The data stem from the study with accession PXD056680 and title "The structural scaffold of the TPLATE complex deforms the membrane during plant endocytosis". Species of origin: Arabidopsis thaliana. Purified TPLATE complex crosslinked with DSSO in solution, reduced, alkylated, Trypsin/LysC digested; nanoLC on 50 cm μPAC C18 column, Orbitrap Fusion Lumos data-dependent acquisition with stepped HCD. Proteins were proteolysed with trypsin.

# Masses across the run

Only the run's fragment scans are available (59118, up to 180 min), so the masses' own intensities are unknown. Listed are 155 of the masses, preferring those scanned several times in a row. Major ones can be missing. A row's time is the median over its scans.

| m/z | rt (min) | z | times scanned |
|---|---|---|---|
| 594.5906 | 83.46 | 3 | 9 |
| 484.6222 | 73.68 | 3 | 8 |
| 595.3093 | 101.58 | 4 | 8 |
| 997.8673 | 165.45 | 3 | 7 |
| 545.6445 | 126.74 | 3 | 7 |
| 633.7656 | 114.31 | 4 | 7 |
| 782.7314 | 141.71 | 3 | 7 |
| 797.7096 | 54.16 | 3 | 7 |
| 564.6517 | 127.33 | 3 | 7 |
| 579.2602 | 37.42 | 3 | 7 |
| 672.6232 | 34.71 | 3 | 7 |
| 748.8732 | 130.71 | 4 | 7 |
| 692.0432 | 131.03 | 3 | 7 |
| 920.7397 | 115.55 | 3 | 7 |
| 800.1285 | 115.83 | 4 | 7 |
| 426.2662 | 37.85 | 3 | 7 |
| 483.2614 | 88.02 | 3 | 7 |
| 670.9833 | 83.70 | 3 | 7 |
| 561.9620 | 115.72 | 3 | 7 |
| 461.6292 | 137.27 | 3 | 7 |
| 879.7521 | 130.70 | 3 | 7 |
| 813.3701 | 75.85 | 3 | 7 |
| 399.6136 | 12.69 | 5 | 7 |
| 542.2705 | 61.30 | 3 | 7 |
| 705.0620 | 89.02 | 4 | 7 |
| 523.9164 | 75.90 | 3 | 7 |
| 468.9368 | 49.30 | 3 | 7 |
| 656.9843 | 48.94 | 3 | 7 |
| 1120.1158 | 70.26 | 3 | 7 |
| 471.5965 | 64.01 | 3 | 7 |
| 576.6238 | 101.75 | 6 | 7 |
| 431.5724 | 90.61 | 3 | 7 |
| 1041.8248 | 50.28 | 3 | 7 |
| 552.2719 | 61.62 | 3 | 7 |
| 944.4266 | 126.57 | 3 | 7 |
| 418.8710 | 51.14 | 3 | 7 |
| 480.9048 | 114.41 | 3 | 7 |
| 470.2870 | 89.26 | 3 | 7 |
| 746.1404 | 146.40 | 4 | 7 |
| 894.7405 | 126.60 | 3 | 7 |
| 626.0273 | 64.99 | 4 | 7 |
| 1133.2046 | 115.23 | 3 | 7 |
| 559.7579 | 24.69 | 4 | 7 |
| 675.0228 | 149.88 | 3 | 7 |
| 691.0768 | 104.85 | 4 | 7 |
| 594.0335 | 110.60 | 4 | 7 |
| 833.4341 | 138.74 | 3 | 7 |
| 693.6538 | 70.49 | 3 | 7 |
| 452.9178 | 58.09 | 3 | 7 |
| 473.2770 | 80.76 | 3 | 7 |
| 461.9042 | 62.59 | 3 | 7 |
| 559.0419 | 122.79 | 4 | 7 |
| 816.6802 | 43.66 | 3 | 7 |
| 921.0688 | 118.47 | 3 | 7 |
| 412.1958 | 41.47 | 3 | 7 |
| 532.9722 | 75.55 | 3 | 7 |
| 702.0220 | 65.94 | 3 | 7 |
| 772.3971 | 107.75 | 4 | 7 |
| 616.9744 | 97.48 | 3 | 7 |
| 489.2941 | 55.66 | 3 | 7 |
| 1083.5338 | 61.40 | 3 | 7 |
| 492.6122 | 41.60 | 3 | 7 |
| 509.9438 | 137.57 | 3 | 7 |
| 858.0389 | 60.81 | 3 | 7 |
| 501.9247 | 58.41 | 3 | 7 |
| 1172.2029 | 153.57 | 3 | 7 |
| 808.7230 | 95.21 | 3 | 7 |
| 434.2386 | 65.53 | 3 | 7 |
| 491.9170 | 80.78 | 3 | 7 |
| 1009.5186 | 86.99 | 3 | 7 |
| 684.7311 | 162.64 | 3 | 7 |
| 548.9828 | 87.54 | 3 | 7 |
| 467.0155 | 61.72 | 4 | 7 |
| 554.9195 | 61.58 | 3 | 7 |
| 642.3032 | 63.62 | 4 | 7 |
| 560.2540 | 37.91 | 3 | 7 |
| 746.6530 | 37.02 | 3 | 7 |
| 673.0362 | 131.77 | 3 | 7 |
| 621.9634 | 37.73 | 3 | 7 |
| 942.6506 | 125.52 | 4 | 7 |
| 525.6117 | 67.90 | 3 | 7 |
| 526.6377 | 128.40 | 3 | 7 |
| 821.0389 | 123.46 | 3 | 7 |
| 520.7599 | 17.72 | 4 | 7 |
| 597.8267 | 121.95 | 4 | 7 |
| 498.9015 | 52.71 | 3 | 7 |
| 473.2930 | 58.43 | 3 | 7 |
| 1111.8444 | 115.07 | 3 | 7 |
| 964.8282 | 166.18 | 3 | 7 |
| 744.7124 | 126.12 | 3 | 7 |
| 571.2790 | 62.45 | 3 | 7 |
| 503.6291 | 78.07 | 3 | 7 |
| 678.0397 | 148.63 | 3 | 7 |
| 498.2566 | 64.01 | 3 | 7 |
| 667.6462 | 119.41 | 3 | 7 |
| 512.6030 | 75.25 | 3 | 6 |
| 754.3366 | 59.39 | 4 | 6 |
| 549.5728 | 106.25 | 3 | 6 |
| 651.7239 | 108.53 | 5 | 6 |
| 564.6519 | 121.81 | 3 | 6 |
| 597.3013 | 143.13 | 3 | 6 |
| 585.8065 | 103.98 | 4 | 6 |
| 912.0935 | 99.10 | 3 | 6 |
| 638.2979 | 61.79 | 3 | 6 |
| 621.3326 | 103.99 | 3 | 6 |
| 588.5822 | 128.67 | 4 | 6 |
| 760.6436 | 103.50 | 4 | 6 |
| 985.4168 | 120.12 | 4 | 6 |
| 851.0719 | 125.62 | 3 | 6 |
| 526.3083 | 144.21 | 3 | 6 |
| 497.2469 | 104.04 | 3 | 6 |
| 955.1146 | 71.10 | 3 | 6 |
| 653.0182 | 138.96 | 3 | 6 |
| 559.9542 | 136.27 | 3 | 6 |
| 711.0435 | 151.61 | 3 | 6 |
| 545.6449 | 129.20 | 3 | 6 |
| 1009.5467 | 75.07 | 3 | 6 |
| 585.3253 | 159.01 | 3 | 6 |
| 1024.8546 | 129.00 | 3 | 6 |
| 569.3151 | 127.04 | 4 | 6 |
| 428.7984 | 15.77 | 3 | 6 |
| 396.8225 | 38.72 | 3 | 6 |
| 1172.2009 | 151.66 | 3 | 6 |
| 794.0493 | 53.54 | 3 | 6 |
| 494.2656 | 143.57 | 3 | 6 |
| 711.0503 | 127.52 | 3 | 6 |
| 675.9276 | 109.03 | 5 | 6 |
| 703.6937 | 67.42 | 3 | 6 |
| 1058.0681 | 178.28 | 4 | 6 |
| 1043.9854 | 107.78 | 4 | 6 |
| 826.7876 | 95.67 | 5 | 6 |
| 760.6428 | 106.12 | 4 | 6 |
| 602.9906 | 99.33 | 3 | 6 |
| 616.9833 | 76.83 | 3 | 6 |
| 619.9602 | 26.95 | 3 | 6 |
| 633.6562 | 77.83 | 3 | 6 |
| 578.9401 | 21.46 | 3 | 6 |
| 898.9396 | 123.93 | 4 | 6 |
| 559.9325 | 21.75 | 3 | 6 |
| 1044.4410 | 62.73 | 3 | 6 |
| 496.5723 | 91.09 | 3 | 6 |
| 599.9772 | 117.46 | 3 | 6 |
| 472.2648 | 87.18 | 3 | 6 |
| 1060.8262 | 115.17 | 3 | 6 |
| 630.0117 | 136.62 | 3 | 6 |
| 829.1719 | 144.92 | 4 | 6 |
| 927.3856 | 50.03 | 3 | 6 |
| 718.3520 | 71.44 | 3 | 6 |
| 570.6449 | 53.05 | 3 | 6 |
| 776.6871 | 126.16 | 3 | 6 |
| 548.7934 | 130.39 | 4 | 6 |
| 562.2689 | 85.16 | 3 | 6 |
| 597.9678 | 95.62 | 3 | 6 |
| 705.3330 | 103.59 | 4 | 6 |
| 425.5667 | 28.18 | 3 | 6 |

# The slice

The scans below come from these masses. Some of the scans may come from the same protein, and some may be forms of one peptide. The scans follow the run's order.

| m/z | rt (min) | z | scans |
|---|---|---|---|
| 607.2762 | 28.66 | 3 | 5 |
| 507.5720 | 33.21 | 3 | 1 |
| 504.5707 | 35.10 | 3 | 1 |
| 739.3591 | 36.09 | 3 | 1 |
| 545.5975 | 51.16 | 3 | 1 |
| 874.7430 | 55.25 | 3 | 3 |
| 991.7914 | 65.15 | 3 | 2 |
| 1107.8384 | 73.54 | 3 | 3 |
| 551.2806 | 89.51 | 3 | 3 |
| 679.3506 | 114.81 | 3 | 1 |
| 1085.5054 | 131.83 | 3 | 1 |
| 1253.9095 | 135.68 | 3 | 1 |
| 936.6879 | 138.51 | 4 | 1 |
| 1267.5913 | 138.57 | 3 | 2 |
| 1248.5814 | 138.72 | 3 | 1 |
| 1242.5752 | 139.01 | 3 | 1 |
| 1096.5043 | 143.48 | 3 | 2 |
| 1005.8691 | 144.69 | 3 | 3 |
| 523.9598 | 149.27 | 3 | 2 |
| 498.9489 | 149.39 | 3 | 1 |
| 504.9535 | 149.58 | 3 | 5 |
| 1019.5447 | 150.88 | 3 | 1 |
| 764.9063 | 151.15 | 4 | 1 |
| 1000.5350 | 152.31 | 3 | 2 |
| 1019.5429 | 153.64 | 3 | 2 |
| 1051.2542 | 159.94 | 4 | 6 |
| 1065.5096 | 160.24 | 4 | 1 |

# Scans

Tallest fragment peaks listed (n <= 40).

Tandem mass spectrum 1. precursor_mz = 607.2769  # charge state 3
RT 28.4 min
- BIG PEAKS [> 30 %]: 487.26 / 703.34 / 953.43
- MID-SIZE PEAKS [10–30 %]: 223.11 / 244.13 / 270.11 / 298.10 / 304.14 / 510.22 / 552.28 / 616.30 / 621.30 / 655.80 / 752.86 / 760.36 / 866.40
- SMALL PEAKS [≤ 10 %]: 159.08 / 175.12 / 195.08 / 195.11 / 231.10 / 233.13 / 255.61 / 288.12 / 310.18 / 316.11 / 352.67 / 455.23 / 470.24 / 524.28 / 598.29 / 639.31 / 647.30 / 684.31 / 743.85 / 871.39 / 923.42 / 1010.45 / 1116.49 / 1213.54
Assignment: [+57.0215]-EEPPPPYSYSEPQSR, outside chance; EE[+57.0215]PPPPYSYSEPQSR, outside chance; E[+57.0215]EPPPPYSYSEPQSR, outside chance
The peaks do not settle the modification site.
From: SH3 domain-containing protein (AXX17_At2g06100, A0A178VS05), if the peptide is right
Peaks accounted for, assuming the first:
487.26 → y4
703.34 → y6
953.43 → y8
510.22 → b4
866.40 → y7
655.80 → y11++
616.30 → y5
298.10 → b2-H2O
244.13 → y4++
552.28 → int. PPPPY
752.86 → y13++
639.31 → int. PPPPYS
1116.49 → y9
1213.54 → y10
470.24 → y4-NH3
159.08 → a1
175.12 → y1
455.23 → int. PPPY
316.11 → b2
743.85 → y13-H2O++
288.12 → a2
195.11 → int. PP

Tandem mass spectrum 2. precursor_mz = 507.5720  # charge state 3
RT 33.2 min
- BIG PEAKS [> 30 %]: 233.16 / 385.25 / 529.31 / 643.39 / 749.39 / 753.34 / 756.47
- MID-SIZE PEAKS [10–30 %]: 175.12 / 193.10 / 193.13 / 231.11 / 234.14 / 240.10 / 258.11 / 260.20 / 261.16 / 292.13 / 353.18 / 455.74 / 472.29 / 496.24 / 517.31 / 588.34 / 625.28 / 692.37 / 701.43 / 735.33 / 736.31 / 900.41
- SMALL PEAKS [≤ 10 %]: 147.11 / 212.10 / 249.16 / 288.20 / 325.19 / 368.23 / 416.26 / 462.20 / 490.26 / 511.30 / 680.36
Assignment: YQSTYEGYGSPIR, secure
From: SH3 domain-containing protein (AXX17_At2g06100, A0A178VS05)
Peaks accounted for:
529.31 → y5
385.25 → y3
749.39 → y7
175.12 → y1
292.13 → b2
472.29 → y4
692.37 → y6
193.13 → y3++
462.20 → b4-H2O
288.20 → y2
511.30 → y5-H2O
368.23 → y3-NH3

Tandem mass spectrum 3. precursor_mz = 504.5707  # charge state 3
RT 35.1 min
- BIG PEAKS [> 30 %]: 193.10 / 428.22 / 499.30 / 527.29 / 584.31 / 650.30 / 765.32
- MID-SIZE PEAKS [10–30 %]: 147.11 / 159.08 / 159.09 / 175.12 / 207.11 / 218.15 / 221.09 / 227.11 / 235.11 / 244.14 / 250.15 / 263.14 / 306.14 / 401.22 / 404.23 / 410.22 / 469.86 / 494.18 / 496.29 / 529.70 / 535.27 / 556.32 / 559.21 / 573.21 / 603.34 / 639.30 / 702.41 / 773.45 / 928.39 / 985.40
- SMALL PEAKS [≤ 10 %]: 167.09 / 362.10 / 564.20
Assignment: SRPSVGYDDMWAK, secure
From: SH3 domain-containing protein (AXX17_At2g06100, A0A178VS05)
Peaks accounted for:
584.31 → b6
765.32 → y6
428.22 → b4
193.10 → int. GY-CO
499.30 → a5
527.29 → b5
650.30 → y5
535.27 → y4
159.09 → imm. W
404.23 → y3
218.15 → y2
985.40 → y8
928.39 → y7
227.11 → b2-NH3
244.14 → b2
410.22 → b4-H2O
147.11 → y1
556.32 → a6
221.09 → int. GY
362.10 → int. DDM

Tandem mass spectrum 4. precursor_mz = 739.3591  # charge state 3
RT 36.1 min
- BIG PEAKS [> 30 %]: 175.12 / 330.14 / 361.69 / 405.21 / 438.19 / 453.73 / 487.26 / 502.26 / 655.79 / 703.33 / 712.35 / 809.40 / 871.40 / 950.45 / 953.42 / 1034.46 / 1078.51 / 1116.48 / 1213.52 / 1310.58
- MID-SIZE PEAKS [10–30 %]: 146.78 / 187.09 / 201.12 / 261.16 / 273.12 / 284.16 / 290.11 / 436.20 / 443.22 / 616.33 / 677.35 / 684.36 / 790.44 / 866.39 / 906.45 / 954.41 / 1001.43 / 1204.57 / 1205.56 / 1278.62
Assignment: SPIREEPPPPYSYSEPQSR, secure
From: SH3 domain-containing protein (AXX17_At2g06100, A0A178VS05)
Peaks accounted for:
405.21 → b7++
1213.52 → y10
453.73 → b8++
712.35 → b6
487.26 → y4
809.40 → b7
953.42 → y8
175.12 → y1
703.33 → y6
502.26 → b9++
1116.48 → y9
1310.58 → y11
655.79 → y11++
866.39 → y7
906.45 → b8
684.36 → a6

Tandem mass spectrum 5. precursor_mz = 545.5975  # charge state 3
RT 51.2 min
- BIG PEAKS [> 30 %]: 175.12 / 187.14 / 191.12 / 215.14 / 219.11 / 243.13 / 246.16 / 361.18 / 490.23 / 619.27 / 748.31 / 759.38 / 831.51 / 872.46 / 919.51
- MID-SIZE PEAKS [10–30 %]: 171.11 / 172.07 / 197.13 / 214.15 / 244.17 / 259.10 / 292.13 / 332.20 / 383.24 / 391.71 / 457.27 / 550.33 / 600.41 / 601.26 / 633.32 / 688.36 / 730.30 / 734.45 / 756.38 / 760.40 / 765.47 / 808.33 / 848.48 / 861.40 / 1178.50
Assignment: TLLETSELEEEDAR, secure
From: SH3 domain-containing protein (AXX17_At2g06100, A0A178VS05)
Peaks accounted for:
619.27 → y5
246.16 → y2
748.31 → y6
187.14 → a2
215.14 → b2
175.12 → y1
490.23 → y4
361.18 → y3
243.13 → int. LE
756.38 → b7-H2O
730.30 → y6-H2O
861.40 → y7
197.13 → b2-H2O
601.26 → y5-H2O
457.27 → b4
1178.50 → y10

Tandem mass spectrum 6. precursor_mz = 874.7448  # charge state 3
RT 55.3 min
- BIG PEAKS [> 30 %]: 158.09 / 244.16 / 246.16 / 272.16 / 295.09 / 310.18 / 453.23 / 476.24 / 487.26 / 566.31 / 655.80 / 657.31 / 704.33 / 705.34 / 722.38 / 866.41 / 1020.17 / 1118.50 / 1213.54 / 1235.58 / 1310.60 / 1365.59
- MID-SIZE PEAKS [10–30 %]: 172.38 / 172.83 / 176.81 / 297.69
Against scan 4, the neutral mass is about 406.16 Da heavier. The peaks in common include that scan's y4, y7, y10, y11 and y11++. Moved by the same mass, divided by the ion's charge: that scan's b6 to 1118.50 (b10 here), b9++ to 705.34 (b13++ here).
Assignment: EGYGSPIREEPPPPYSYSEPQSR, probable
From: SH3 domain-containing protein (AXX17_At2g06100, A0A178VS05)
Peaks accounted for:
1213.54 → y10
1118.50 → b10
1310.60 → y11
655.80 → y11++
866.41 → y7
722.38 → int. PIREEP
705.34 → b13++
704.33 → b7
487.26 → y4
158.09 → y1-NH3

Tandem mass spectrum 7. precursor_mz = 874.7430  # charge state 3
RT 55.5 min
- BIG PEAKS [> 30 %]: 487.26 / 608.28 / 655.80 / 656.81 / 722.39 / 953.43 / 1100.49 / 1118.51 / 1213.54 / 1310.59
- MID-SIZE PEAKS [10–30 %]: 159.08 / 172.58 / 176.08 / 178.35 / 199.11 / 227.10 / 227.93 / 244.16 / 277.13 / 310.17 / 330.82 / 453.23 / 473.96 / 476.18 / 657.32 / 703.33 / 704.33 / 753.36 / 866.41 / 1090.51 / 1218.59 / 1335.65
Same precursor as scan 6 and at about the same time. Shared peaks include scan 6's b10, y4, y10, y11 and y11++.
Assignment: EGYGSPIREEPPPPYSYSEPQSR, probable
From: SH3 domain-containing protein (AXX17_At2g06100, A0A178VS05)
Peaks accounted for:
1118.51 → b10
1213.54 → y10
1310.59 → y11
656.81 → b12++
487.26 → y4
953.43 → y8
655.80 → y11++
722.39 → int. PIREEP
608.28 → b11++
1100.49 → b10-H2O
1090.51 → a10
703.33 → y6
1218.59 → y21++
476.18 → b5-H2O
227.10 → int. EP
159.08 → a2
199.11 → int. EP-CO

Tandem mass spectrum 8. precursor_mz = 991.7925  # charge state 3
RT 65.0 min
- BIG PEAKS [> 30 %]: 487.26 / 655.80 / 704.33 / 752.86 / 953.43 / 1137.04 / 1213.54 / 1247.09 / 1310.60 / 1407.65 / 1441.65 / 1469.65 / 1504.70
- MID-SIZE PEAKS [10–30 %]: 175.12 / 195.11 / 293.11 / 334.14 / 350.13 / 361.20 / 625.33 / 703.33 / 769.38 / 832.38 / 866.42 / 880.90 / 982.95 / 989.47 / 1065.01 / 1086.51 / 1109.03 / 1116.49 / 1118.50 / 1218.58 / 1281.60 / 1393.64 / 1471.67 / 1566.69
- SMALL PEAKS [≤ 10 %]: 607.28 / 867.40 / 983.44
Relative to scan 6, the neutral mass is about 351.14 Da heavier. The peaks in common include scan 6's y4, y10, y11 and y11++. Moved by the same mass, divided by the ion's charge: scan 6's b10 to 1469.65 (b13 here), b13++ to 880.90 (b16++ here).
Assignment: STYEGYGSPIREEPPPPYSYSEPQSR, secure
From: SH3 domain-containing protein (AXX17_At2g06100, A0A178VS05)
Peaks accounted for:
1310.60 → y11
655.80 → y11++
1213.54 → y10
1469.65 → b13
752.86 → y13++
704.33 → y12++
487.26 → y4
1137.04 → y20++
1441.65 → a13
1247.09 → y22++
1407.65 → y12
1504.70 → y13
953.43 → y8
1065.01 → y18++
1116.49 → y9
832.38 → b15++
334.14 → b3-H2O
703.33 → y6
293.11 → int. YE
1218.58 → y21++
1566.69 → b14
175.12 → y1
625.33 → int. PIREE
880.90 → b16++
350.13 → int. YEG
195.11 → int. PP
607.28 → y10++

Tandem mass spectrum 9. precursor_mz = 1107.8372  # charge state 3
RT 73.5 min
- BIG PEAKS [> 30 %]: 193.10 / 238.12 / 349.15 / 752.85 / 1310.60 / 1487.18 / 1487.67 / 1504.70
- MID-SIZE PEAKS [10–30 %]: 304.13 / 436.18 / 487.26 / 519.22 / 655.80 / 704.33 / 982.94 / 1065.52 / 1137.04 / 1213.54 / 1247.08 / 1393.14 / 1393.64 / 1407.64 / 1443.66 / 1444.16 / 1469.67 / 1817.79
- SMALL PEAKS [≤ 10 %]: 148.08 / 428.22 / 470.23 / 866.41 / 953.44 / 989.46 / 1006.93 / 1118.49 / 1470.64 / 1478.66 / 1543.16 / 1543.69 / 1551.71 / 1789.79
Assignment: [+57.0215]-YQSTYEGYGSPIREEPPPPYSYSEPQSR, outside chance
From: SH3 domain-containing protein (AXX17_At2g06100, A0A178VS05), if the peptide is right
Peaks accounted for:
1487.67 → y13-NH3
193.10 → a1
1487.18 → y26++
1504.70 → y13
349.15 → b2
1310.60 → y11
752.85 → y13++
1247.08 → y22++
1444.16 → y25++ M+1
487.26 → y4
655.80 → y11++
704.33 → y12++
1393.64 → y24++ M+1
1213.54 → y10
519.22 → b4-H2O
1137.04 → y20++
1407.64 → y12
1443.66 → y25++
1393.14 → y24++
436.18 → b3
1817.79 → b15
1789.79 → a15
470.23 → y4-NH3
1478.66 → y26-NH3++
953.44 → y8

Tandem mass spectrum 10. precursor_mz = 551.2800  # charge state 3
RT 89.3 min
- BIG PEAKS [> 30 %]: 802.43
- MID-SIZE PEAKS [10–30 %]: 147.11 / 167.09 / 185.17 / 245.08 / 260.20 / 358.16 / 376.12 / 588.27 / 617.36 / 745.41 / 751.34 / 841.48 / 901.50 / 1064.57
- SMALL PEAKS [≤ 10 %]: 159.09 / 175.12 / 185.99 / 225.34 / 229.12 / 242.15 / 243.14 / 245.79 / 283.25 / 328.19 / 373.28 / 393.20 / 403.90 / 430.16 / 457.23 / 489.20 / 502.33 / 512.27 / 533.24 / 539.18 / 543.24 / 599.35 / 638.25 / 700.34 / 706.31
Assignment: VLDEMYVGQDELIK, secure
From: SH3 domain-containing protein (AXX17_At2g06100, A0A178VS05)
Peaks accounted for:
802.43 → y7
751.34 → b6
901.50 → y8
245.08 → int. DE
376.12 → int. DEM
588.27 → b5
617.36 → y5
358.16 → int. LDE
147.11 → y1
260.20 → y2
745.41 → y6
1064.57 → y9
185.17 → a2
457.23 → b4
373.28 → y3
328.19 → b3
430.16 → int. GQDE
539.18 → int. DEMY
393.20 → y7-NH3++
229.12 → int. LD
243.14 → int. EL

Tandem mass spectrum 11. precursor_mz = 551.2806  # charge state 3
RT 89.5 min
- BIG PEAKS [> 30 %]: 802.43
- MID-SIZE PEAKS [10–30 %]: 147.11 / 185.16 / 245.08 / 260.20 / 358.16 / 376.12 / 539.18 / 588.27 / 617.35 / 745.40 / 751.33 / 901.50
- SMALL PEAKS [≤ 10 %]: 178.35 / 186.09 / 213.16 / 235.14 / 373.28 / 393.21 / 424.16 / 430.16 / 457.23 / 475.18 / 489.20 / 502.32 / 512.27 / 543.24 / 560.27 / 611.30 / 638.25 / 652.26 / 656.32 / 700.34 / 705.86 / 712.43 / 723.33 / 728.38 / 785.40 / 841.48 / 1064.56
Same precursor as scan 10 and at about the same time. Recurring here: scan 10's y1, y2, y3, y5, y6, y7, y8 and y9.
Assignment: VLDEMYVGQDELIK, secure
From: SH3 domain-containing protein (AXX17_At2g06100, A0A178VS05)
Peaks accounted for:
802.43 → y7
901.50 → y8
617.35 → y5
588.27 → b5
376.12 → int. DEM
245.08 → int. DE
751.33 → b6
358.16 → int. LDE
260.20 → y2
539.18 → int. DEMY
147.11 → y1
185.16 → a2
745.40 → y6
457.23 → b4
213.16 → b2
502.32 → y4
186.09 → int. GQ
373.28 → y3
723.33 → a6
489.20 → int. LDEM
1064.56 → y9
393.21 → y7-NH3++
430.16 → int. GQDE
785.40 → y7-NH3
424.16 → int. EMY
560.27 → a5
728.38 → y6-NH3

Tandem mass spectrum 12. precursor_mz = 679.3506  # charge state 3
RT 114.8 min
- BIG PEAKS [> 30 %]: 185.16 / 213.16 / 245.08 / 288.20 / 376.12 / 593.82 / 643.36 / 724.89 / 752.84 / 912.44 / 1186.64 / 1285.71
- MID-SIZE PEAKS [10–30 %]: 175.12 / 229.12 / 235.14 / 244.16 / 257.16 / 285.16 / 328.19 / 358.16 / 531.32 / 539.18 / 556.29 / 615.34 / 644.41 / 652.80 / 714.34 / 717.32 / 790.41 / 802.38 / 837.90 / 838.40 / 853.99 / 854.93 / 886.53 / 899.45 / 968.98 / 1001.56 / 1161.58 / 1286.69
Compared with scan 11, the neutral mass is about 384.21 Da heavier. The peaks in common include that scan's b2. Moved by the same mass: that scan's y1 to 531.32 (y4 here), y2 to 644.41 (y5 here), y4 to 886.53 (y7 here), y5 to 1001.56 (y8 here), y7 to 1186.64 (y10 here).
Assignment: VLDEMYVGQDELIKDIR, secure
From: SH3 domain-containing protein (AXX17_At2g06100, A0A178VS05)
Peaks accounted for:
288.20 → y2
185.16 → a2
1186.64 → y10
912.44 → y15++
593.82 → y10++
376.12 → int. DEM
245.08 → int. DE
724.89 → y12++
643.36 → y11++
213.16 → b2
1285.71 → y11
285.16 → int. VGQ
790.41 → y13++
968.98 → y16++
1001.56 → y8
257.16 → y4-H2O++
539.18 → int. DEMY
854.93 → y14++
175.12 → y1
328.19 → b3
531.32 → y4
358.16 → int. LDE
644.41 → y5
886.53 → y7
229.12 → int. LD

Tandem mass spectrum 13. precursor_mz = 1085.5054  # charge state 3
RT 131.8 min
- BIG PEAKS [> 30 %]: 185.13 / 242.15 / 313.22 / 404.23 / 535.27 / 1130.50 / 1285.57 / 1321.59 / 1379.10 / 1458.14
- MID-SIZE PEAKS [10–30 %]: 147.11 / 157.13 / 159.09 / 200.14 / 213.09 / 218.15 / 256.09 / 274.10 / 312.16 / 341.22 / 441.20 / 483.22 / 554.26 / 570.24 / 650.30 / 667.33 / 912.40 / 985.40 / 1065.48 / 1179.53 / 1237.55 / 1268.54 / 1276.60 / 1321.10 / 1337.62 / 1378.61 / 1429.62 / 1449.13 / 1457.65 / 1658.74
Relative to scan 3, the neutral mass is about 1742.80 Da heavier. Shared peaks include that scan's y1, y2, y3, y4, y5 and y8.
Assignment: IAGVGTDAPDVEEENVFSRPSVGYDDMWAK, secure
From: SH3 domain-containing protein (AXX17_At2g06100, A0A178VS05)
Peaks accounted for:
242.15 → b3
1285.57 → y22++
1321.59 → y23++ M+1
185.13 → b2
313.22 → a4
1379.10 → y24++ M+1
535.27 → y4
404.23 → y3
159.09 → imm. W
213.09 → int. PD
1457.65 → y26++
650.30 → y5
1268.54 → y11
1179.53 → y20++
218.15 → y2
1065.48 → y18++
1321.10 → y23++
157.13 → a2
274.10 → int. GTD
441.20 → int. PDVE
1449.13 → y26-NH3++
1378.61 → y24++
256.09 → int. GTD-H2O
200.14 → y2-H2O
312.16 → int. PDV
147.11 → y1
1658.74 → y14
985.40 → y8
667.33 → b8-H2O
570.24 → int. PDVEE
341.22 → b4

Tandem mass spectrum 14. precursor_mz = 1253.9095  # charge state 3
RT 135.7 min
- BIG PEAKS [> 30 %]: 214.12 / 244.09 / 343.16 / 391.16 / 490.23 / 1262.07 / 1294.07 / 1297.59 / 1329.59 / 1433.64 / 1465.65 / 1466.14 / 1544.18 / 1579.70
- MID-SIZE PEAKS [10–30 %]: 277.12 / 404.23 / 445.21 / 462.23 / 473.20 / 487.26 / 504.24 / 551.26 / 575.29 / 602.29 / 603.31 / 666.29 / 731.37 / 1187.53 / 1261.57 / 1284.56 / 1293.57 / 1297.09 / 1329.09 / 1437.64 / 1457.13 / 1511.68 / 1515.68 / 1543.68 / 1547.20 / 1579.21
Assignment: VNEFIAGVGTDAPDVEEENVFSRPSVGYDDM[+15.9949]WAK, probable
From: SH3 domain-containing protein (AXX17_At2g06100, A0A178VS05)
Peaks accounted for:
1466.14 → y26++ M+1
343.16 → b3
391.16 → y6++
1294.07 → y22++ M+1
1329.59 → y23++ M+1
1544.18 → y28++ M+1
214.12 → b2
1579.70 → y29++ M+1
1465.65 → y26++
1297.59 → y23-CH4SO++ M+1
490.23 → b4
1262.07 → y22-CH4SO++ M+1
244.09 → int. NE
1433.64 → y26-CH4SO++
1329.09 → y23++
1293.57 → y22++
551.26 → y4
504.24 → int. NEFI
1261.57 → y22-CH4SO++
1297.09 → y23-CH4SO++
473.20 → b4-NH3
603.31 → b5
1187.53 → y20++
602.29 → y5-CH4SO
1284.56 → y11
487.26 → y4-CH4SO
1543.68 → y28++
731.37 → b7
462.23 → a4
1457.13 → y26-NH3++
666.29 → y5
277.12 → int. EF
404.23 → y3
1547.20 → y29-CH4SO++
1511.68 → y28-CH4SO++
1579.21 → y29++

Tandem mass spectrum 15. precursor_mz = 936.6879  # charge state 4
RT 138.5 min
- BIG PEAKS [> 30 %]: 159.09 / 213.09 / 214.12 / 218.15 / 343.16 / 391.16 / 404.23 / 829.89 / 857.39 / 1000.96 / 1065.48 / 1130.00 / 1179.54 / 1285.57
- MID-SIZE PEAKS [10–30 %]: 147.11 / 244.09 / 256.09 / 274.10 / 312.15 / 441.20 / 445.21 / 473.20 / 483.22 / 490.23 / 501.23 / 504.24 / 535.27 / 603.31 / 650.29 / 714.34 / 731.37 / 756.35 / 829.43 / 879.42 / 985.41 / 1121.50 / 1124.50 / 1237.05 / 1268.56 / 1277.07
Compared with scan 14, this peptide measures about 15.98 Da lighter. The peaks in common include scan 14's b2, b3, b4, b5, b7 and y3. Shifted by that mass, divided by the ion's charge: that scan's y4 to 535.27, y5 to 650.29, y11 to 1268.56, y20++ to 1179.54, y22++ to 1285.57.
Assignment: VNEFIAGVGTDAPDVEEENVFSRPSVGYDDMWAK, secure
From: SH3 domain-containing protein (AXX17_At2g06100, A0A178VS05)
Peaks accounted for:
1285.57 → y22++
213.09 → int. PD
829.89 → y14++
1130.00 → y19++
1065.48 → y18++
159.09 → imm. W
857.39 → y22+++
343.16 → b3
391.16 → int. NEF
214.12 → b2
218.15 → y2
1179.54 → y20++
1000.96 → y17++
404.23 → y3
535.27 → y4
490.23 → b4
1237.05 → y21++
256.09 → int. GTD-H2O
650.29 → y5
312.15 → int. PDV
244.09 → int. NE
731.37 → b7
1268.56 → y11
274.10 → int. GTD
603.31 → b5
147.11 → y1
1121.50 → y19-NH3++
879.42 → y15++
441.20 → int. PDVE
504.24 → int. NEFI
756.35 → y13++
985.41 → y8
714.34 → b7-NH3
473.20 → b4-NH3
1277.07 → y22-NH3++

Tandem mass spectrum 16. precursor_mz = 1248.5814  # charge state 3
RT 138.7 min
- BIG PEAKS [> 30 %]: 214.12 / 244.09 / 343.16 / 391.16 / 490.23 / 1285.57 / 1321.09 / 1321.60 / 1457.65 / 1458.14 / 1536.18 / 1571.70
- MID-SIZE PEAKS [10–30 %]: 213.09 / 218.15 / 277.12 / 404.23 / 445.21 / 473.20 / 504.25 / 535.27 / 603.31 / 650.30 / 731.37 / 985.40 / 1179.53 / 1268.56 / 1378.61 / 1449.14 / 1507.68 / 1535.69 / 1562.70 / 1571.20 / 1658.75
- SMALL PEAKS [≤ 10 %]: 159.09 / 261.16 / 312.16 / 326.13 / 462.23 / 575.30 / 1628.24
The same neutral mass as scan 15, at another charge and at about the same time. The peaks in common include scan 15's y2, y3, y4, y5, y8, y11, y20++ and y22++.
Assignment: VNEFIAGVGTDAPDVEEENVFSRPSVGYDDMWAK, secure
From: SH3 domain-containing protein (AXX17_At2g06100, A0A178VS05)
Peaks accounted for:
1458.14 → y26++ M+1
343.16 → b3
1321.60 → y23++ M+1
1571.70 → y29++ M+1
1536.18 → y28++ M+1
391.16 → int. NEF
1457.65 → y26++
1285.57 → y22++
214.12 → b2
1321.09 → y23++
244.09 → int. NE
490.23 → b4
535.27 → y4
404.23 → y3
650.30 → y5
1535.69 → y28++
1571.20 → y29++
1268.56 → y11
504.25 → int. NEFI
473.20 → b4-NH3
1179.53 → y20++
218.15 → y2
1449.14 → y26-NH3++
1658.75 → y14
213.09 → int. PD
277.12 → int. EF
985.40 → y8
1378.61 → y24++
603.31 → b5
731.37 → b7
1562.70 → y29-NH3++
159.09 → imm. W
312.16 → int. PDV
462.23 → a4
326.13 → b3-NH3
261.16 → int. FI

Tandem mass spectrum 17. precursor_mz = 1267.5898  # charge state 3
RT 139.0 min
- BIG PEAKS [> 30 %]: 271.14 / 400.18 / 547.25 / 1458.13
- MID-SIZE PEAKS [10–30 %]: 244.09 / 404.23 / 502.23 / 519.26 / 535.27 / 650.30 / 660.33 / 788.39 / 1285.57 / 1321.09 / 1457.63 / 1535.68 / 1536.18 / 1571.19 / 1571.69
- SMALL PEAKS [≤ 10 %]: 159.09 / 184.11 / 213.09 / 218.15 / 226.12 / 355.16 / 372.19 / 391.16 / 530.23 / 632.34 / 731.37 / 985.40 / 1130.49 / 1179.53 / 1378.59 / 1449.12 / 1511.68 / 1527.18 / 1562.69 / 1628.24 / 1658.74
Against scan 15, the neutral mass is about 57.03 Da heavier. The peaks in common include that scan's y2, y3, y4, y5, y8, y20++ and y22++. Shifted by that mass: scan 15's b2 to 271.14, b3 to 400.18, b4 to 547.25, b5 to 660.33, b7 to 788.39.
Assignment: [+57.0215]-VNEFIAGVGTDAPDVEEENVFSRPSVGYDDMWAK, favoured
From: SH3 domain-containing protein (AXX17_At2g06100, A0A178VS05), if the peptide is right
Peaks accounted for:
400.18 → b3
547.25 → b4
1458.13 → y26++ M+1
271.14 → b2
1536.18 → y28++ M+1
1571.69 → y29++ M+1
1457.63 → y26++
660.33 → b5
1321.09 → y23++
535.27 → y4
1285.57 → y22++
404.23 → y3
650.30 → y5
1571.19 → y29++
519.26 → a4
788.39 → b7
1535.68 → y28++
244.09 → int. NE
391.16 → int. NEF
731.37 → b6
1449.12 → y26-NH3++
218.15 → y2
1179.53 → y20++
530.23 → b4-NH3
1562.69 → y29-NH3++
213.09 → int. PD
632.34 → a5
372.19 → a3
985.40 → y8
1658.74 → y14
1378.59 → y24++
1511.68 → y13
1527.18 → y28-NH3++
159.09 → imm. W

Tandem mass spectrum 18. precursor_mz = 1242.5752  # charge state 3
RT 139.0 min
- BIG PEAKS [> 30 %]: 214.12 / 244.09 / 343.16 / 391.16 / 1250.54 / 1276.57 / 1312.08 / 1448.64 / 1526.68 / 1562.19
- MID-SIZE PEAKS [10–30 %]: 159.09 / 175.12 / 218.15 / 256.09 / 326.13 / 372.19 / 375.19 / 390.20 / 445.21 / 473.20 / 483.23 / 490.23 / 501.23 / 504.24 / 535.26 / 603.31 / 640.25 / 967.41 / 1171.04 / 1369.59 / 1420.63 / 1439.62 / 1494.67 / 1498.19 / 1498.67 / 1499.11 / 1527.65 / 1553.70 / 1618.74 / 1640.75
Assignment: VNEFIAGVGTDAPDVEEENVFSRPSVGYD[-18.0106]DMWAK, outside chance; VNEFIAGVGTDAPDVEEENVFSRPSVGYDD[-18.0106]MWAK, outside chance
The peaks do not settle the modification site.
From: SH3 domain-containing protein (AXX17_At2g06100, A0A178VS05), if the peptide is right
Peaks accounted for, assuming the first:
1448.64 → y26++
343.16 → b3
1276.57 → y22++
1562.19 → y29++
1312.08 → y23++
391.16 → int. NEF
1526.68 → y28++
214.12 → b2
244.09 → int. NE
1250.54 → y11
490.23 → b4
1498.19 → y27++
1553.70 → y29-NH3++
504.24 → int. NEFI
218.15 → y2
535.26 → y4
603.31 → b5
473.20 → b4-NH3
1369.59 → y24++
1640.75 → y14
326.13 → b3-NH3
1439.62 → y26-H2O++
390.20 → int. EFI
967.41 → y8
372.19 → int. EFI-H2O
159.09 → imm. W
1618.74 → y30++

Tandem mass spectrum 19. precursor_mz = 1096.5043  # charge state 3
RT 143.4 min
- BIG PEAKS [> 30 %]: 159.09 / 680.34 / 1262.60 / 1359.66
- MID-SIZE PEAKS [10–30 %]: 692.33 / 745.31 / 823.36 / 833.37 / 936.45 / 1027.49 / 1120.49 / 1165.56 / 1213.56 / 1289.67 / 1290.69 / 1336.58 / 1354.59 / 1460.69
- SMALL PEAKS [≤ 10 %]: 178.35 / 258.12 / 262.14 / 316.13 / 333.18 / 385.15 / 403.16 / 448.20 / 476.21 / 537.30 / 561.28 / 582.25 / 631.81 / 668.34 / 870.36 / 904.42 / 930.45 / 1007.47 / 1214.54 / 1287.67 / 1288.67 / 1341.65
Assignment: LGENANYAASEYAWESATPPGTALMMLDADK, secure
From: SH3 domain-containing protein (AXX17_At2g06100, A0A178VS05)
Peaks accounted for:
1359.66 → y13
680.34 → y13++
159.09 → imm. W
1262.60 → y12
1354.59 → b13
1460.69 → y14
833.37 → b8
1165.56 → y11
823.36 → y7
936.45 → y8
692.33 → y6
745.31 → b7-NH3
1336.58 → b13-H2O
1120.49 → b11
537.30 → int. PPGTAL
258.12 → int. AW
333.18 → y3
448.20 → y4
1341.65 → y13-H2O
582.25 → b6-NH3
631.81 → y12++
262.14 → y2
316.13 → int. WE
904.42 → b9
561.28 → y5

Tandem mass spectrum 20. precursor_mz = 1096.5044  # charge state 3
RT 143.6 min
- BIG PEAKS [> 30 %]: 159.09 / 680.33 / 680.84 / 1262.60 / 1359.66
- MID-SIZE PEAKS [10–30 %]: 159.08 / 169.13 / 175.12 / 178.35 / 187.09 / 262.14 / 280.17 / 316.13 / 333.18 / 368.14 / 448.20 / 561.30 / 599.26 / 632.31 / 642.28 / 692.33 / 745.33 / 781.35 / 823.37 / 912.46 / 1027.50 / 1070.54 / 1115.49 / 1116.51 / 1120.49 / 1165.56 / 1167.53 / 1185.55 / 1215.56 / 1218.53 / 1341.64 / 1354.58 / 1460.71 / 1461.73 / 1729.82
The same precursor as scan 19 and at about the same time. The peaks in common include scan 19's y4, y6, y7, y11, y12, y13, y13++ and y14.
Assignment: LGENANYAASEYAWESATPPGTALMMLDADK, probable
From: SH3 domain-containing protein (AXX17_At2g06100, A0A178VS05)
Peaks accounted for:
1359.66 → y13
680.84 → y13++ M+1
680.33 → y13++
159.09 → imm. W
1262.60 → y12
1354.58 → b13
1165.56 → y11
692.33 → y6
823.37 → y7
1120.49 → b11
316.13 → int. WE
159.08 → int. AS
448.20 → y4
745.33 → b7-NH3
262.14 → y2
1341.64 → y13-H2O
333.18 → y3
1460.71 → y14
1729.82 → y17-H2O

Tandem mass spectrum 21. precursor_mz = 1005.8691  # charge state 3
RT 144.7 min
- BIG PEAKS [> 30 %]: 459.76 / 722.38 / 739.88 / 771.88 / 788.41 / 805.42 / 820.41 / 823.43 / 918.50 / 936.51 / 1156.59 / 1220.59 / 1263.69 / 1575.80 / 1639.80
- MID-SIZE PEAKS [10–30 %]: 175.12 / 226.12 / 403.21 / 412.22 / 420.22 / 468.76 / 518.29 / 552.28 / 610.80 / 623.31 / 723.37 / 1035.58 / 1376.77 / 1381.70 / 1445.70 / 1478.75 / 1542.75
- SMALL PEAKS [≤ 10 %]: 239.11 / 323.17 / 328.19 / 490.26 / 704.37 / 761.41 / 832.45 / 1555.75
Assignment: HTALEAVTIVLDLPPPQPGSM[+15.9949]AGLTSIDR, probable
From: SH3 domain-containing protein (AXX17_At2g06100, A0A178VS05)
Peaks accounted for:
820.41 → y16++
771.88 → y15++
739.88 → y15-CH4SO++
805.42 → b8-H2O
788.41 → y16-CH4SO++
918.50 → b9-H2O
459.76 → b9-H2O++
936.51 → b9
1220.59 → y12
823.43 → b8
1156.59 → b23++
1263.69 → b12
722.38 → b7
1575.80 → y16-CH4SO
1639.80 → y16
1035.58 → b10
403.21 → b8-H2O++
1542.75 → y15
610.80 → y12++
623.31 → b6
1478.75 → y15-CH4SO
1376.77 → b13
518.29 → b10++
1381.70 → y14-CH4SO
420.22 → int. PPPQ
412.22 → b8++
1445.70 → y14
175.12 → y1
552.28 → b5
468.76 → b9++
226.12 → int. PQ
704.37 → b7-H2O
323.17 → int. PPQ
761.41 → y7
328.19 → int. VLD
490.26 → y4
239.11 → b2
832.45 → y8

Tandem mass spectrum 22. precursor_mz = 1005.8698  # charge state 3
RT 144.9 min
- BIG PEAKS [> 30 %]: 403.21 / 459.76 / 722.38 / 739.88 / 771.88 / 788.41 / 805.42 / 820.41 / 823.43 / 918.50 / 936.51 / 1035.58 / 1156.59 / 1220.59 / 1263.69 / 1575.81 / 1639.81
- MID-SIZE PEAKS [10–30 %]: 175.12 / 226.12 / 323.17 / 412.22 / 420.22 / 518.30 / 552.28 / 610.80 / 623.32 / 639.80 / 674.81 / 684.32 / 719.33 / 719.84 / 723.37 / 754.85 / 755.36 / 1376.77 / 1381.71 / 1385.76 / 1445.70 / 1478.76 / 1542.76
Same precursor as scan 21 and at about the same time. Recurring here: that scan's y1, y12, y12++, y14, y15, y15++, y16 and y16++.
Assignment: HTALEAVTIVLDLPPPQPGSM[+15.9949]AGLTSIDR, probable
From: SH3 domain-containing protein (AXX17_At2g06100, A0A178VS05)
Peaks accounted for:
820.41 → y16++
771.88 → y15++
805.42 → b8-H2O
722.38 → b7
739.88 → y15-CH4SO++
1156.59 → y12-CH4SO
1263.69 → b12
823.43 → b8
459.76 → b9-H2O++
1575.81 → y16-CH4SO
936.51 → b9
403.21 → b8-H2O++
1639.81 → y16
1220.59 → y12
1035.58 → b10
918.50 → b9-H2O
788.41 → y16-CH4SO++
1376.77 → b13
1478.76 → y15-CH4SO
1542.76 → y15
623.32 → b6
420.22 → int. PPPQ
1445.70 → y14
610.80 → y12++
1381.71 → y14-CH4SO
175.12 → y1
518.30 → b10++
412.22 → b8++
226.12 → int. PQ
552.28 → b5
323.17 → int. PPQ

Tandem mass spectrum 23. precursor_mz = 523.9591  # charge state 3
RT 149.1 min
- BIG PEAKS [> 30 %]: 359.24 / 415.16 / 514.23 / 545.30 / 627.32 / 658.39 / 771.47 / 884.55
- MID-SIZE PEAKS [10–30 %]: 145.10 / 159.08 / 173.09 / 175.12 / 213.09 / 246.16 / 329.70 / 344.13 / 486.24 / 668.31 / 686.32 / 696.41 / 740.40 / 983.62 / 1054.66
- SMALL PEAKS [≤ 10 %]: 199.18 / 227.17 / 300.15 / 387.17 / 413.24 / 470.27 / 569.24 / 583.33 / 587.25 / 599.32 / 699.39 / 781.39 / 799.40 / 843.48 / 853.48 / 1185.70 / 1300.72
Assignment: ATPDMAVILLE[+57.0215]IAR, probable
From: SH3 domain-containing protein (AXX17_At2g06100, A0A178VS05)
Peaks accounted for:
658.39 → y5
545.30 → y4
771.47 → y6
514.23 → int. PDMAV
884.55 → y7
627.32 → int. PDMAVI
415.16 → int. PDMA
359.24 → y3
173.09 → b2
145.10 → a2
344.13 → int. PDM
213.09 → int. PD
983.62 → y8
246.16 → y2
175.12 → y1
668.31 → b7-H2O
686.32 → b7
329.70 → y5++
1054.66 → y9
587.25 → b6
569.24 → b6-H2O
781.39 → b8-H2O
199.18 → int. IL-CO
799.40 → b8
413.24 → int. LLE[+57.0215]
1185.70 → y10
300.15 → int. LE[+57.0215]
227.17 → int. IL
699.39 → y12++
1300.72 → y11

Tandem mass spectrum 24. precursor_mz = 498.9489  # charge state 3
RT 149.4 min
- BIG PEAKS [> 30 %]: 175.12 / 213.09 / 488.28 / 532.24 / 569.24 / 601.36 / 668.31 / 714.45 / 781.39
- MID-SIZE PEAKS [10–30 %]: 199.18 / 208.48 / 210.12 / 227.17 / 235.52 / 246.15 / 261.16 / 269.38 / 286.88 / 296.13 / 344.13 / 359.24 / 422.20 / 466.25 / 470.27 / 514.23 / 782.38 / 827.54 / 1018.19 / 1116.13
Compared with scan 23, this peptide measures about 75.03 Da lighter. Recurring here: scan 23's y1, y2 and y3.
Assignment: ATPD[-18.0106]MAVILLEIAR, uncertain; AT[-18.0106]PDMAVILLEIAR, outside chance
The peaks do not settle the modification site.
From: SH3 domain-containing protein (AXX17_At2g06100, A0A178VS05)
Peaks accounted for, assuming the first:
668.31 → b7
601.36 → y5
488.28 → y4
714.45 → y6
781.39 → b8
175.12 → y1
569.24 → b6
359.24 → y3
227.17 → int. IL
470.27 → y4-H2O
827.54 → y7
199.18 → int. IL-CO
296.13 → int. TPD[-18.0106]
246.15 → y2

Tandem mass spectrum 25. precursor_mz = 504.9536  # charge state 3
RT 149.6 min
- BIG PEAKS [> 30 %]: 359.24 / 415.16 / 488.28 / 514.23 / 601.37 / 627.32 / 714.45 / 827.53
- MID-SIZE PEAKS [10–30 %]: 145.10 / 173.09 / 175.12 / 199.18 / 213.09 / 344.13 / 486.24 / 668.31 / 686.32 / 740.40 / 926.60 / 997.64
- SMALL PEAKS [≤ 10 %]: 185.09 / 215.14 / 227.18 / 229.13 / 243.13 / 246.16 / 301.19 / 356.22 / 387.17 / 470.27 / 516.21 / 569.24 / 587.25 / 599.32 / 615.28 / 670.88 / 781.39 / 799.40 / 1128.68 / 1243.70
Against scan 23, the neutral mass is about 57.02 Da lighter. The peaks in common include scan 23's b2, b6, b7, b8, y1, y2 and y3. Shifted by that mass, divided by the ion's charge: scan 23's y4 to 488.28, y5 to 601.37, y5++ to 301.19, y6 to 714.45, y7 to 827.53.
Assignment: ATPDMAVILLEIAR, secure
From: SH3 domain-containing protein (AXX17_At2g06100, A0A178VS05)
Peaks accounted for:
601.37 → y5
488.28 → y4
714.45 → y6
514.23 → int. PDMAV
627.32 → int. PDMAVI
827.53 → y7
415.16 → int. PDMA
359.24 → y3
145.10 → a2
173.09 → b2
213.09 → int. PD
344.13 → int. PDM
926.60 → y8
668.31 → b7-H2O
686.32 → b7
175.12 → y1
997.64 → y9
199.18 → int. IL-CO
246.16 → y2
781.39 → b8-H2O
227.18 → int. IL
587.25 → b6
569.24 → b6-H2O
243.13 → int. LE
1128.68 → y10
1243.70 → y11
799.40 → b8
301.19 → y5++
470.27 → y4-H2O
229.13 → y2-NH3
215.14 → int. LE-CO
356.22 → int. LLE
670.88 → y12++
516.21 → b5
185.09 → int. PD-CO

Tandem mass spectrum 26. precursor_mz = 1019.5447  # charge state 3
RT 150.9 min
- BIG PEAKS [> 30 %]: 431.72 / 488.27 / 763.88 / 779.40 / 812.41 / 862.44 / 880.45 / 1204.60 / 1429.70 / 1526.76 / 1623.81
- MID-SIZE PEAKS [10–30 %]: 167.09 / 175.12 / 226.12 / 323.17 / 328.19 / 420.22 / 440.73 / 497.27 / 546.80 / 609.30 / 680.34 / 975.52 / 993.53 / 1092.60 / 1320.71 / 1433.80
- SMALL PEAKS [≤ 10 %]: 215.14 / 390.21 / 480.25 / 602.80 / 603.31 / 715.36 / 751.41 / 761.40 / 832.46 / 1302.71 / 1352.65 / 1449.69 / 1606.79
Assignment: [+57.0215]-HTALEAVTIVLDLPPPQPGSMAGLTSIDR, uncertain; H[+57.0215]TALEAVTIVLDLPPPQPGSMAGLTSIDR, outside chance
The peaks do not settle the modification site.
From: SH3 domain-containing protein (AXX17_At2g06100, A0A178VS05), if the peptide is right
Peaks accounted for, assuming the first:
812.41 → y16++
763.88 → y15++
1623.81 → y16
1204.60 → y12
488.27 → b9-H2O++
431.72 → b8-H2O++
862.44 → b8-H2O
1526.76 → y15
880.45 → b8
1429.70 → y14
779.40 → b7
993.53 → b9
680.34 → b6
546.80 → b10++
440.73 → b8++
1320.71 → b12
1433.80 → b13
1092.60 → b10
175.12 → y1
226.12 → int. PQ
420.22 → int. PPPQ
497.27 → b9++
609.30 → b5
328.19 → int. VLD
323.17 → int. PPQ
167.09 → a1
715.36 → y14++
602.80 → y12++
480.25 → b4
832.46 → y8
215.14 → int. TI
390.21 → b7++
1606.79 → y16-NH3
1302.71 → b12-H2O
751.41 → a7

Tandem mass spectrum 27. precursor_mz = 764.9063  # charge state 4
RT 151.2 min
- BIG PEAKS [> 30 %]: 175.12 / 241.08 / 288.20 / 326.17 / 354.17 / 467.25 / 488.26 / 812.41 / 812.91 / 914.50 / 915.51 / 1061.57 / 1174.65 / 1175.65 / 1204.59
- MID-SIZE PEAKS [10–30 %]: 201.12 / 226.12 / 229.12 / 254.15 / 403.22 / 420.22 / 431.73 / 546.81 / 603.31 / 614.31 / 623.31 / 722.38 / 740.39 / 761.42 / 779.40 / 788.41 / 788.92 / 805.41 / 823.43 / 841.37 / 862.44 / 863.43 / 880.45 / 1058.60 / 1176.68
Assignment: unidentified

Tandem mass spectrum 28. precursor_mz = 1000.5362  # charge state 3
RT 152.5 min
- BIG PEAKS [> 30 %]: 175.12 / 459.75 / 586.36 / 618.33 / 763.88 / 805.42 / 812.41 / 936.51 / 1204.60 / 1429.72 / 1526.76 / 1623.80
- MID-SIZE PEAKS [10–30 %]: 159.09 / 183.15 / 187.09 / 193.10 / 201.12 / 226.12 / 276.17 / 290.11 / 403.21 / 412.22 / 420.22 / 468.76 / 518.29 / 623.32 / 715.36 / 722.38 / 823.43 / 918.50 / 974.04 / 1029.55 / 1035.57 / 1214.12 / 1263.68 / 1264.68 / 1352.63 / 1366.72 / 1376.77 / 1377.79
Against scan 21, this peptide measures about 16.00 Da lighter. The peaks in common include that scan's b8++, b9, b9++, b10, b10++, b12, b13 and y1. Shifted by that mass, divided by the ion's charge: that scan's y12 to 1204.60, y14 to 1429.72, y15 to 1526.76, y15++ to 763.88, y16 to 1623.80.
Assignment: HTALEAVTIVLDLPPPQPGSMAGLTSIDR, probable
From: SH3 domain-containing protein (AXX17_At2g06100, A0A178VS05)
Peaks accounted for:
812.41 → y16++
763.88 → y15++
1204.60 → y12
1623.80 → y16
1526.76 → y15
175.12 → y1
459.75 → b9-H2O++
805.42 → b8-H2O
936.51 → b9
1429.72 → y14
918.50 → b9-H2O
722.38 → b7
403.21 → b8-H2O++
623.32 → b6
823.43 → b8
1035.57 → b10
420.22 → int. PPPQ
1264.68 → b12 M+1
226.12 → int. PQ
1263.68 → b12
468.76 → b9++
518.29 → b10++
1376.77 → b13
715.36 → y14++
201.12 → int. VT
412.22 → b8++

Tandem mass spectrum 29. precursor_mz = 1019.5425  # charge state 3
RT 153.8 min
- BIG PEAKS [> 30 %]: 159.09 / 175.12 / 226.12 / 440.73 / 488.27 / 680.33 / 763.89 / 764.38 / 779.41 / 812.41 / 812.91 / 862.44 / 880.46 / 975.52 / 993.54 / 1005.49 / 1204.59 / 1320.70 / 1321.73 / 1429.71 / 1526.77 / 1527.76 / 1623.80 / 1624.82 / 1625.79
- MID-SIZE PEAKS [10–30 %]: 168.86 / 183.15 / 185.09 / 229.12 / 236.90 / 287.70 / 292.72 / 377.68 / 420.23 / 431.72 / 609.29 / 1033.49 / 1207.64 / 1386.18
Assignment: [+57.0215]-HTALEAVTIVLDLPPPQPGSMAGLTSIDR, uncertain
From: SH3 domain-containing protein (AXX17_At2g06100, A0A178VS05), if the peptide is right
Peaks accounted for:
764.38 → y15++ M+1
812.91 → y16++ M+1
862.44 → b8-H2O
763.89 → y15++
812.41 → y16++
680.33 → b6
1204.59 → y12
1527.76 → y15 M+1
175.12 → y1
1623.80 → y16
488.27 → b9-H2O++
1526.77 → y15
1429.71 → y14
779.41 → b7
880.46 → b8
226.12 → int. PQ
975.52 → b9-H2O
440.73 → b8++
993.54 → b9
1320.70 → b12
431.72 → b8-H2O++
1033.49 → y10-NH3
420.23 → int. PPPQ
229.12 → int. LD
609.29 → b5

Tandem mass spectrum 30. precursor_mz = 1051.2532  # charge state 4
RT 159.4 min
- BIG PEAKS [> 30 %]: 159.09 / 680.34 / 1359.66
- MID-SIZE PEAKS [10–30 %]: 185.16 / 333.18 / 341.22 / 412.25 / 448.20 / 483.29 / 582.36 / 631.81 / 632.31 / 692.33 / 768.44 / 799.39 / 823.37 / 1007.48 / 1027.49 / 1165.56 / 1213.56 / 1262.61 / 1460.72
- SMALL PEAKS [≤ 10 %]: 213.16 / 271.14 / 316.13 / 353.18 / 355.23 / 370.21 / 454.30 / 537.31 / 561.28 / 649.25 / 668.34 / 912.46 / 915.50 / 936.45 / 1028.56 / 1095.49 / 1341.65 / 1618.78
Compared with scan 20, the neutral mass is about 914.49 Da heavier. The peaks in common include that scan's y4, y6, y7, y11, y12, y13, y13++ and y14.
Assignment: LVQAAVWFLGENANYAASEYAWESATPPGTALMMLDADK, secure
From: SH3 domain-containing protein (AXX17_At2g06100, A0A178VS05)
Peaks accounted for:
680.34 → y13++
1359.66 → y13
159.09 → imm. W
1262.61 → y12
483.29 → b5
582.36 → b6
341.22 → b3
1460.72 → y14
823.37 → y7
768.44 → b7
412.25 → b4
185.16 → a2
448.20 → y4
1165.56 → y11
632.31 → y12++ M+1
692.33 → y6
631.81 → y12++
1007.48 → y9
333.18 → y3
915.50 → b8
370.21 → int. VQAA
316.13 → int. WE
271.14 → int. QAA
561.28 → y5
353.18 → int. TPPG
213.16 → b2
936.45 → y8
1341.65 → y13-H2O
1618.78 → y16

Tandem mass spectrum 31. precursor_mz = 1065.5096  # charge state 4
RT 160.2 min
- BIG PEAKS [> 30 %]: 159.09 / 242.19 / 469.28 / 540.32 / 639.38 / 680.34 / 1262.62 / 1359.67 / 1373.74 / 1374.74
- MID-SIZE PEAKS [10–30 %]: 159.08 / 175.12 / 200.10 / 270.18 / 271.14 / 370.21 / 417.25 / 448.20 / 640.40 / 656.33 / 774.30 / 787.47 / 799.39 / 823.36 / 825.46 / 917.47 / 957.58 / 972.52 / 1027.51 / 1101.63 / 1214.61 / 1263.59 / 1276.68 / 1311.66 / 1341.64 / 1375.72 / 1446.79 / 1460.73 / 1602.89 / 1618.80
Assignment: [+57.0215]-LVQAAVWFLGENANYAASEYAWESATPPGTALMMLDADK, uncertain
From: SH3 domain-containing protein (AXX17_At2g06100, A0A178VS05), if the peptide is right
Peaks accounted for:
1359.67 → y13
680.34 → y13++
540.32 → b5
159.09 → imm. W
639.38 → b6
242.19 → a2
469.28 → b4
1262.62 → y12
825.46 → b7
270.18 → b2
972.52 → b8
370.21 → int. VQAA
1341.64 → y13-H2O
1618.80 → y16
1263.59 → y24++
1460.73 → y14
271.14 → int. QAA
200.10 → int. QA
159.08 → int. AS
448.20 → y4

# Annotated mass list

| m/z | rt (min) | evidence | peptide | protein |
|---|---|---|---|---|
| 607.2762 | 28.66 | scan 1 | [+57.0215]-EEPPPPYSYSEPQSR (only a guess) | SH3 domain-containing protein (A0A178VS05), if the peptide is right |
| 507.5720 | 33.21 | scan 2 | YQSTYEGYGSPIR | SH3 domain-containing protein (A0A178VS05) |
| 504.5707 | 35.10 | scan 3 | SRPSVGYDDMWAK | SH3 domain-containing protein (A0A178VS05) |
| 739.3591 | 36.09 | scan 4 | SPIREEPPPPYSYSEPQSR | SH3 domain-containing protein (A0A178VS05) |
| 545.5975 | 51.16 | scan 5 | TLLETSELEEEDAR | SH3 domain-containing protein (A0A178VS05) |
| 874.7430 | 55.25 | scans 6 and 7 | EGYGSPIREEPPPPYSYSEPQSR | SH3 domain-containing protein (A0A178VS05) |
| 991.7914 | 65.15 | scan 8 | STYEGYGSPIREEPPPPYSYSEPQSR | SH3 domain-containing protein (A0A178VS05) |
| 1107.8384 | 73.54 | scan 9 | [+57.0215]-YQSTYEGYGSPIREEPPPPYSYSEPQSR (only a guess) | SH3 domain-containing protein (A0A178VS05), if the peptide is right |
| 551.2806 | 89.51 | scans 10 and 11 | VLDEMYVGQDELIK | SH3 domain-containing protein (A0A178VS05) |
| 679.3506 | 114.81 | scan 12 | VLDEMYVGQDELIKDIR | SH3 domain-containing protein (A0A178VS05) |
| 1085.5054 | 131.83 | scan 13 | IAGVGTDAPDVEEENVFSRPSVGYDDMWAK | SH3 domain-containing protein (A0A178VS05) |
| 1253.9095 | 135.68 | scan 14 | VNEFIAGVGTDAPDVEEENVFSRPSVGYDDM[+15.9949]WAK | SH3 domain-containing protein (A0A178VS05) |
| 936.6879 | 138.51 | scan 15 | VNEFIAGVGTDAPDVEEENVFSRPSVGYDDMWAK | SH3 domain-containing protein (A0A178VS05) |
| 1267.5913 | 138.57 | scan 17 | [+57.0215]-VNEFIAGVGTDAPDVEEENVFSRPSVGYDDMWAK (uncertain) | SH3 domain-containing protein (A0A178VS05), if the peptide is right |
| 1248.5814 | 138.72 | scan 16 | VNEFIAGVGTDAPDVEEENVFSRPSVGYDDMWAK | SH3 domain-containing protein (A0A178VS05) |
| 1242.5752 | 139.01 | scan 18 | VNEFIAGVGTDAPDVEEENVFSRPSVGYD[-18.0106]DMWAK (only a guess) | SH3 domain-containing protein (A0A178VS05), if the peptide is right |
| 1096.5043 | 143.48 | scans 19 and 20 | LGENANYAASEYAWESATPPGTALMMLDADK | SH3 domain-containing protein (A0A178VS05) |
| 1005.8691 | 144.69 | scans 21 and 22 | HTALEAVTIVLDLPPPQPGSM[+15.9949]AGLTSIDR | SH3 domain-containing protein (A0A178VS05) |
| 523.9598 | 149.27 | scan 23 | ATPDMAVILLE[+57.0215]IAR | SH3 domain-containing protein (A0A178VS05) |
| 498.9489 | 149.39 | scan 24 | ATPD[-18.0106]MAVILLEIAR (site uncertain) | SH3 domain-containing protein (A0A178VS05) |
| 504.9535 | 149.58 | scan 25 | ATPDMAVILLEIAR | SH3 domain-containing protein (A0A178VS05) |
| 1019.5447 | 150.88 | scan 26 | [+57.0215]-HTALEAVTIVLDLPPPQPGSMAGLTSIDR (only a guess) | SH3 domain-containing protein (A0A178VS05), if the peptide is right |
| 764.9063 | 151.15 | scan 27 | unassigned | - |
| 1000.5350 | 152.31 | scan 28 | HTALEAVTIVLDLPPPQPGSMAGLTSIDR | SH3 domain-containing protein (A0A178VS05) |
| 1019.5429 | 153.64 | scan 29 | [+57.0215]-HTALEAVTIVLDLPPPQPGSMAGLTSIDR (only a guess) | SH3 domain-containing protein (A0A178VS05), if the peptide is right |
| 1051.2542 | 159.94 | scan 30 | LVQAAVWFLGENANYAASEYAWESATPPGTALMMLDADK | SH3 domain-containing protein (A0A178VS05) |
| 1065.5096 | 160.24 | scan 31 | [+57.0215]-LVQAAVWFLGENANYAASEYAWESATPPGTALMMLDADK (only a guess) | SH3 domain-containing protein (A0A178VS05), if the peptide is right |

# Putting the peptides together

- Scans 2, 3, 4, 5, 6, 7, 8, 10, 11, 12, 13, 14, 15, 16, 19, 20, 21, 22, 23, 24, 25, 28 and 30: 14 peptides of SH3 domain-containing protein (AXX17_At2g06100, A0A178VS05). These scans cover residues 626-639, 671-699, 714-752, 849-865, 988-1035 and 1081-1108 of its 1196 residues. Scans 1, 9, 17, 18, 26, 29 and 31 may belong here too.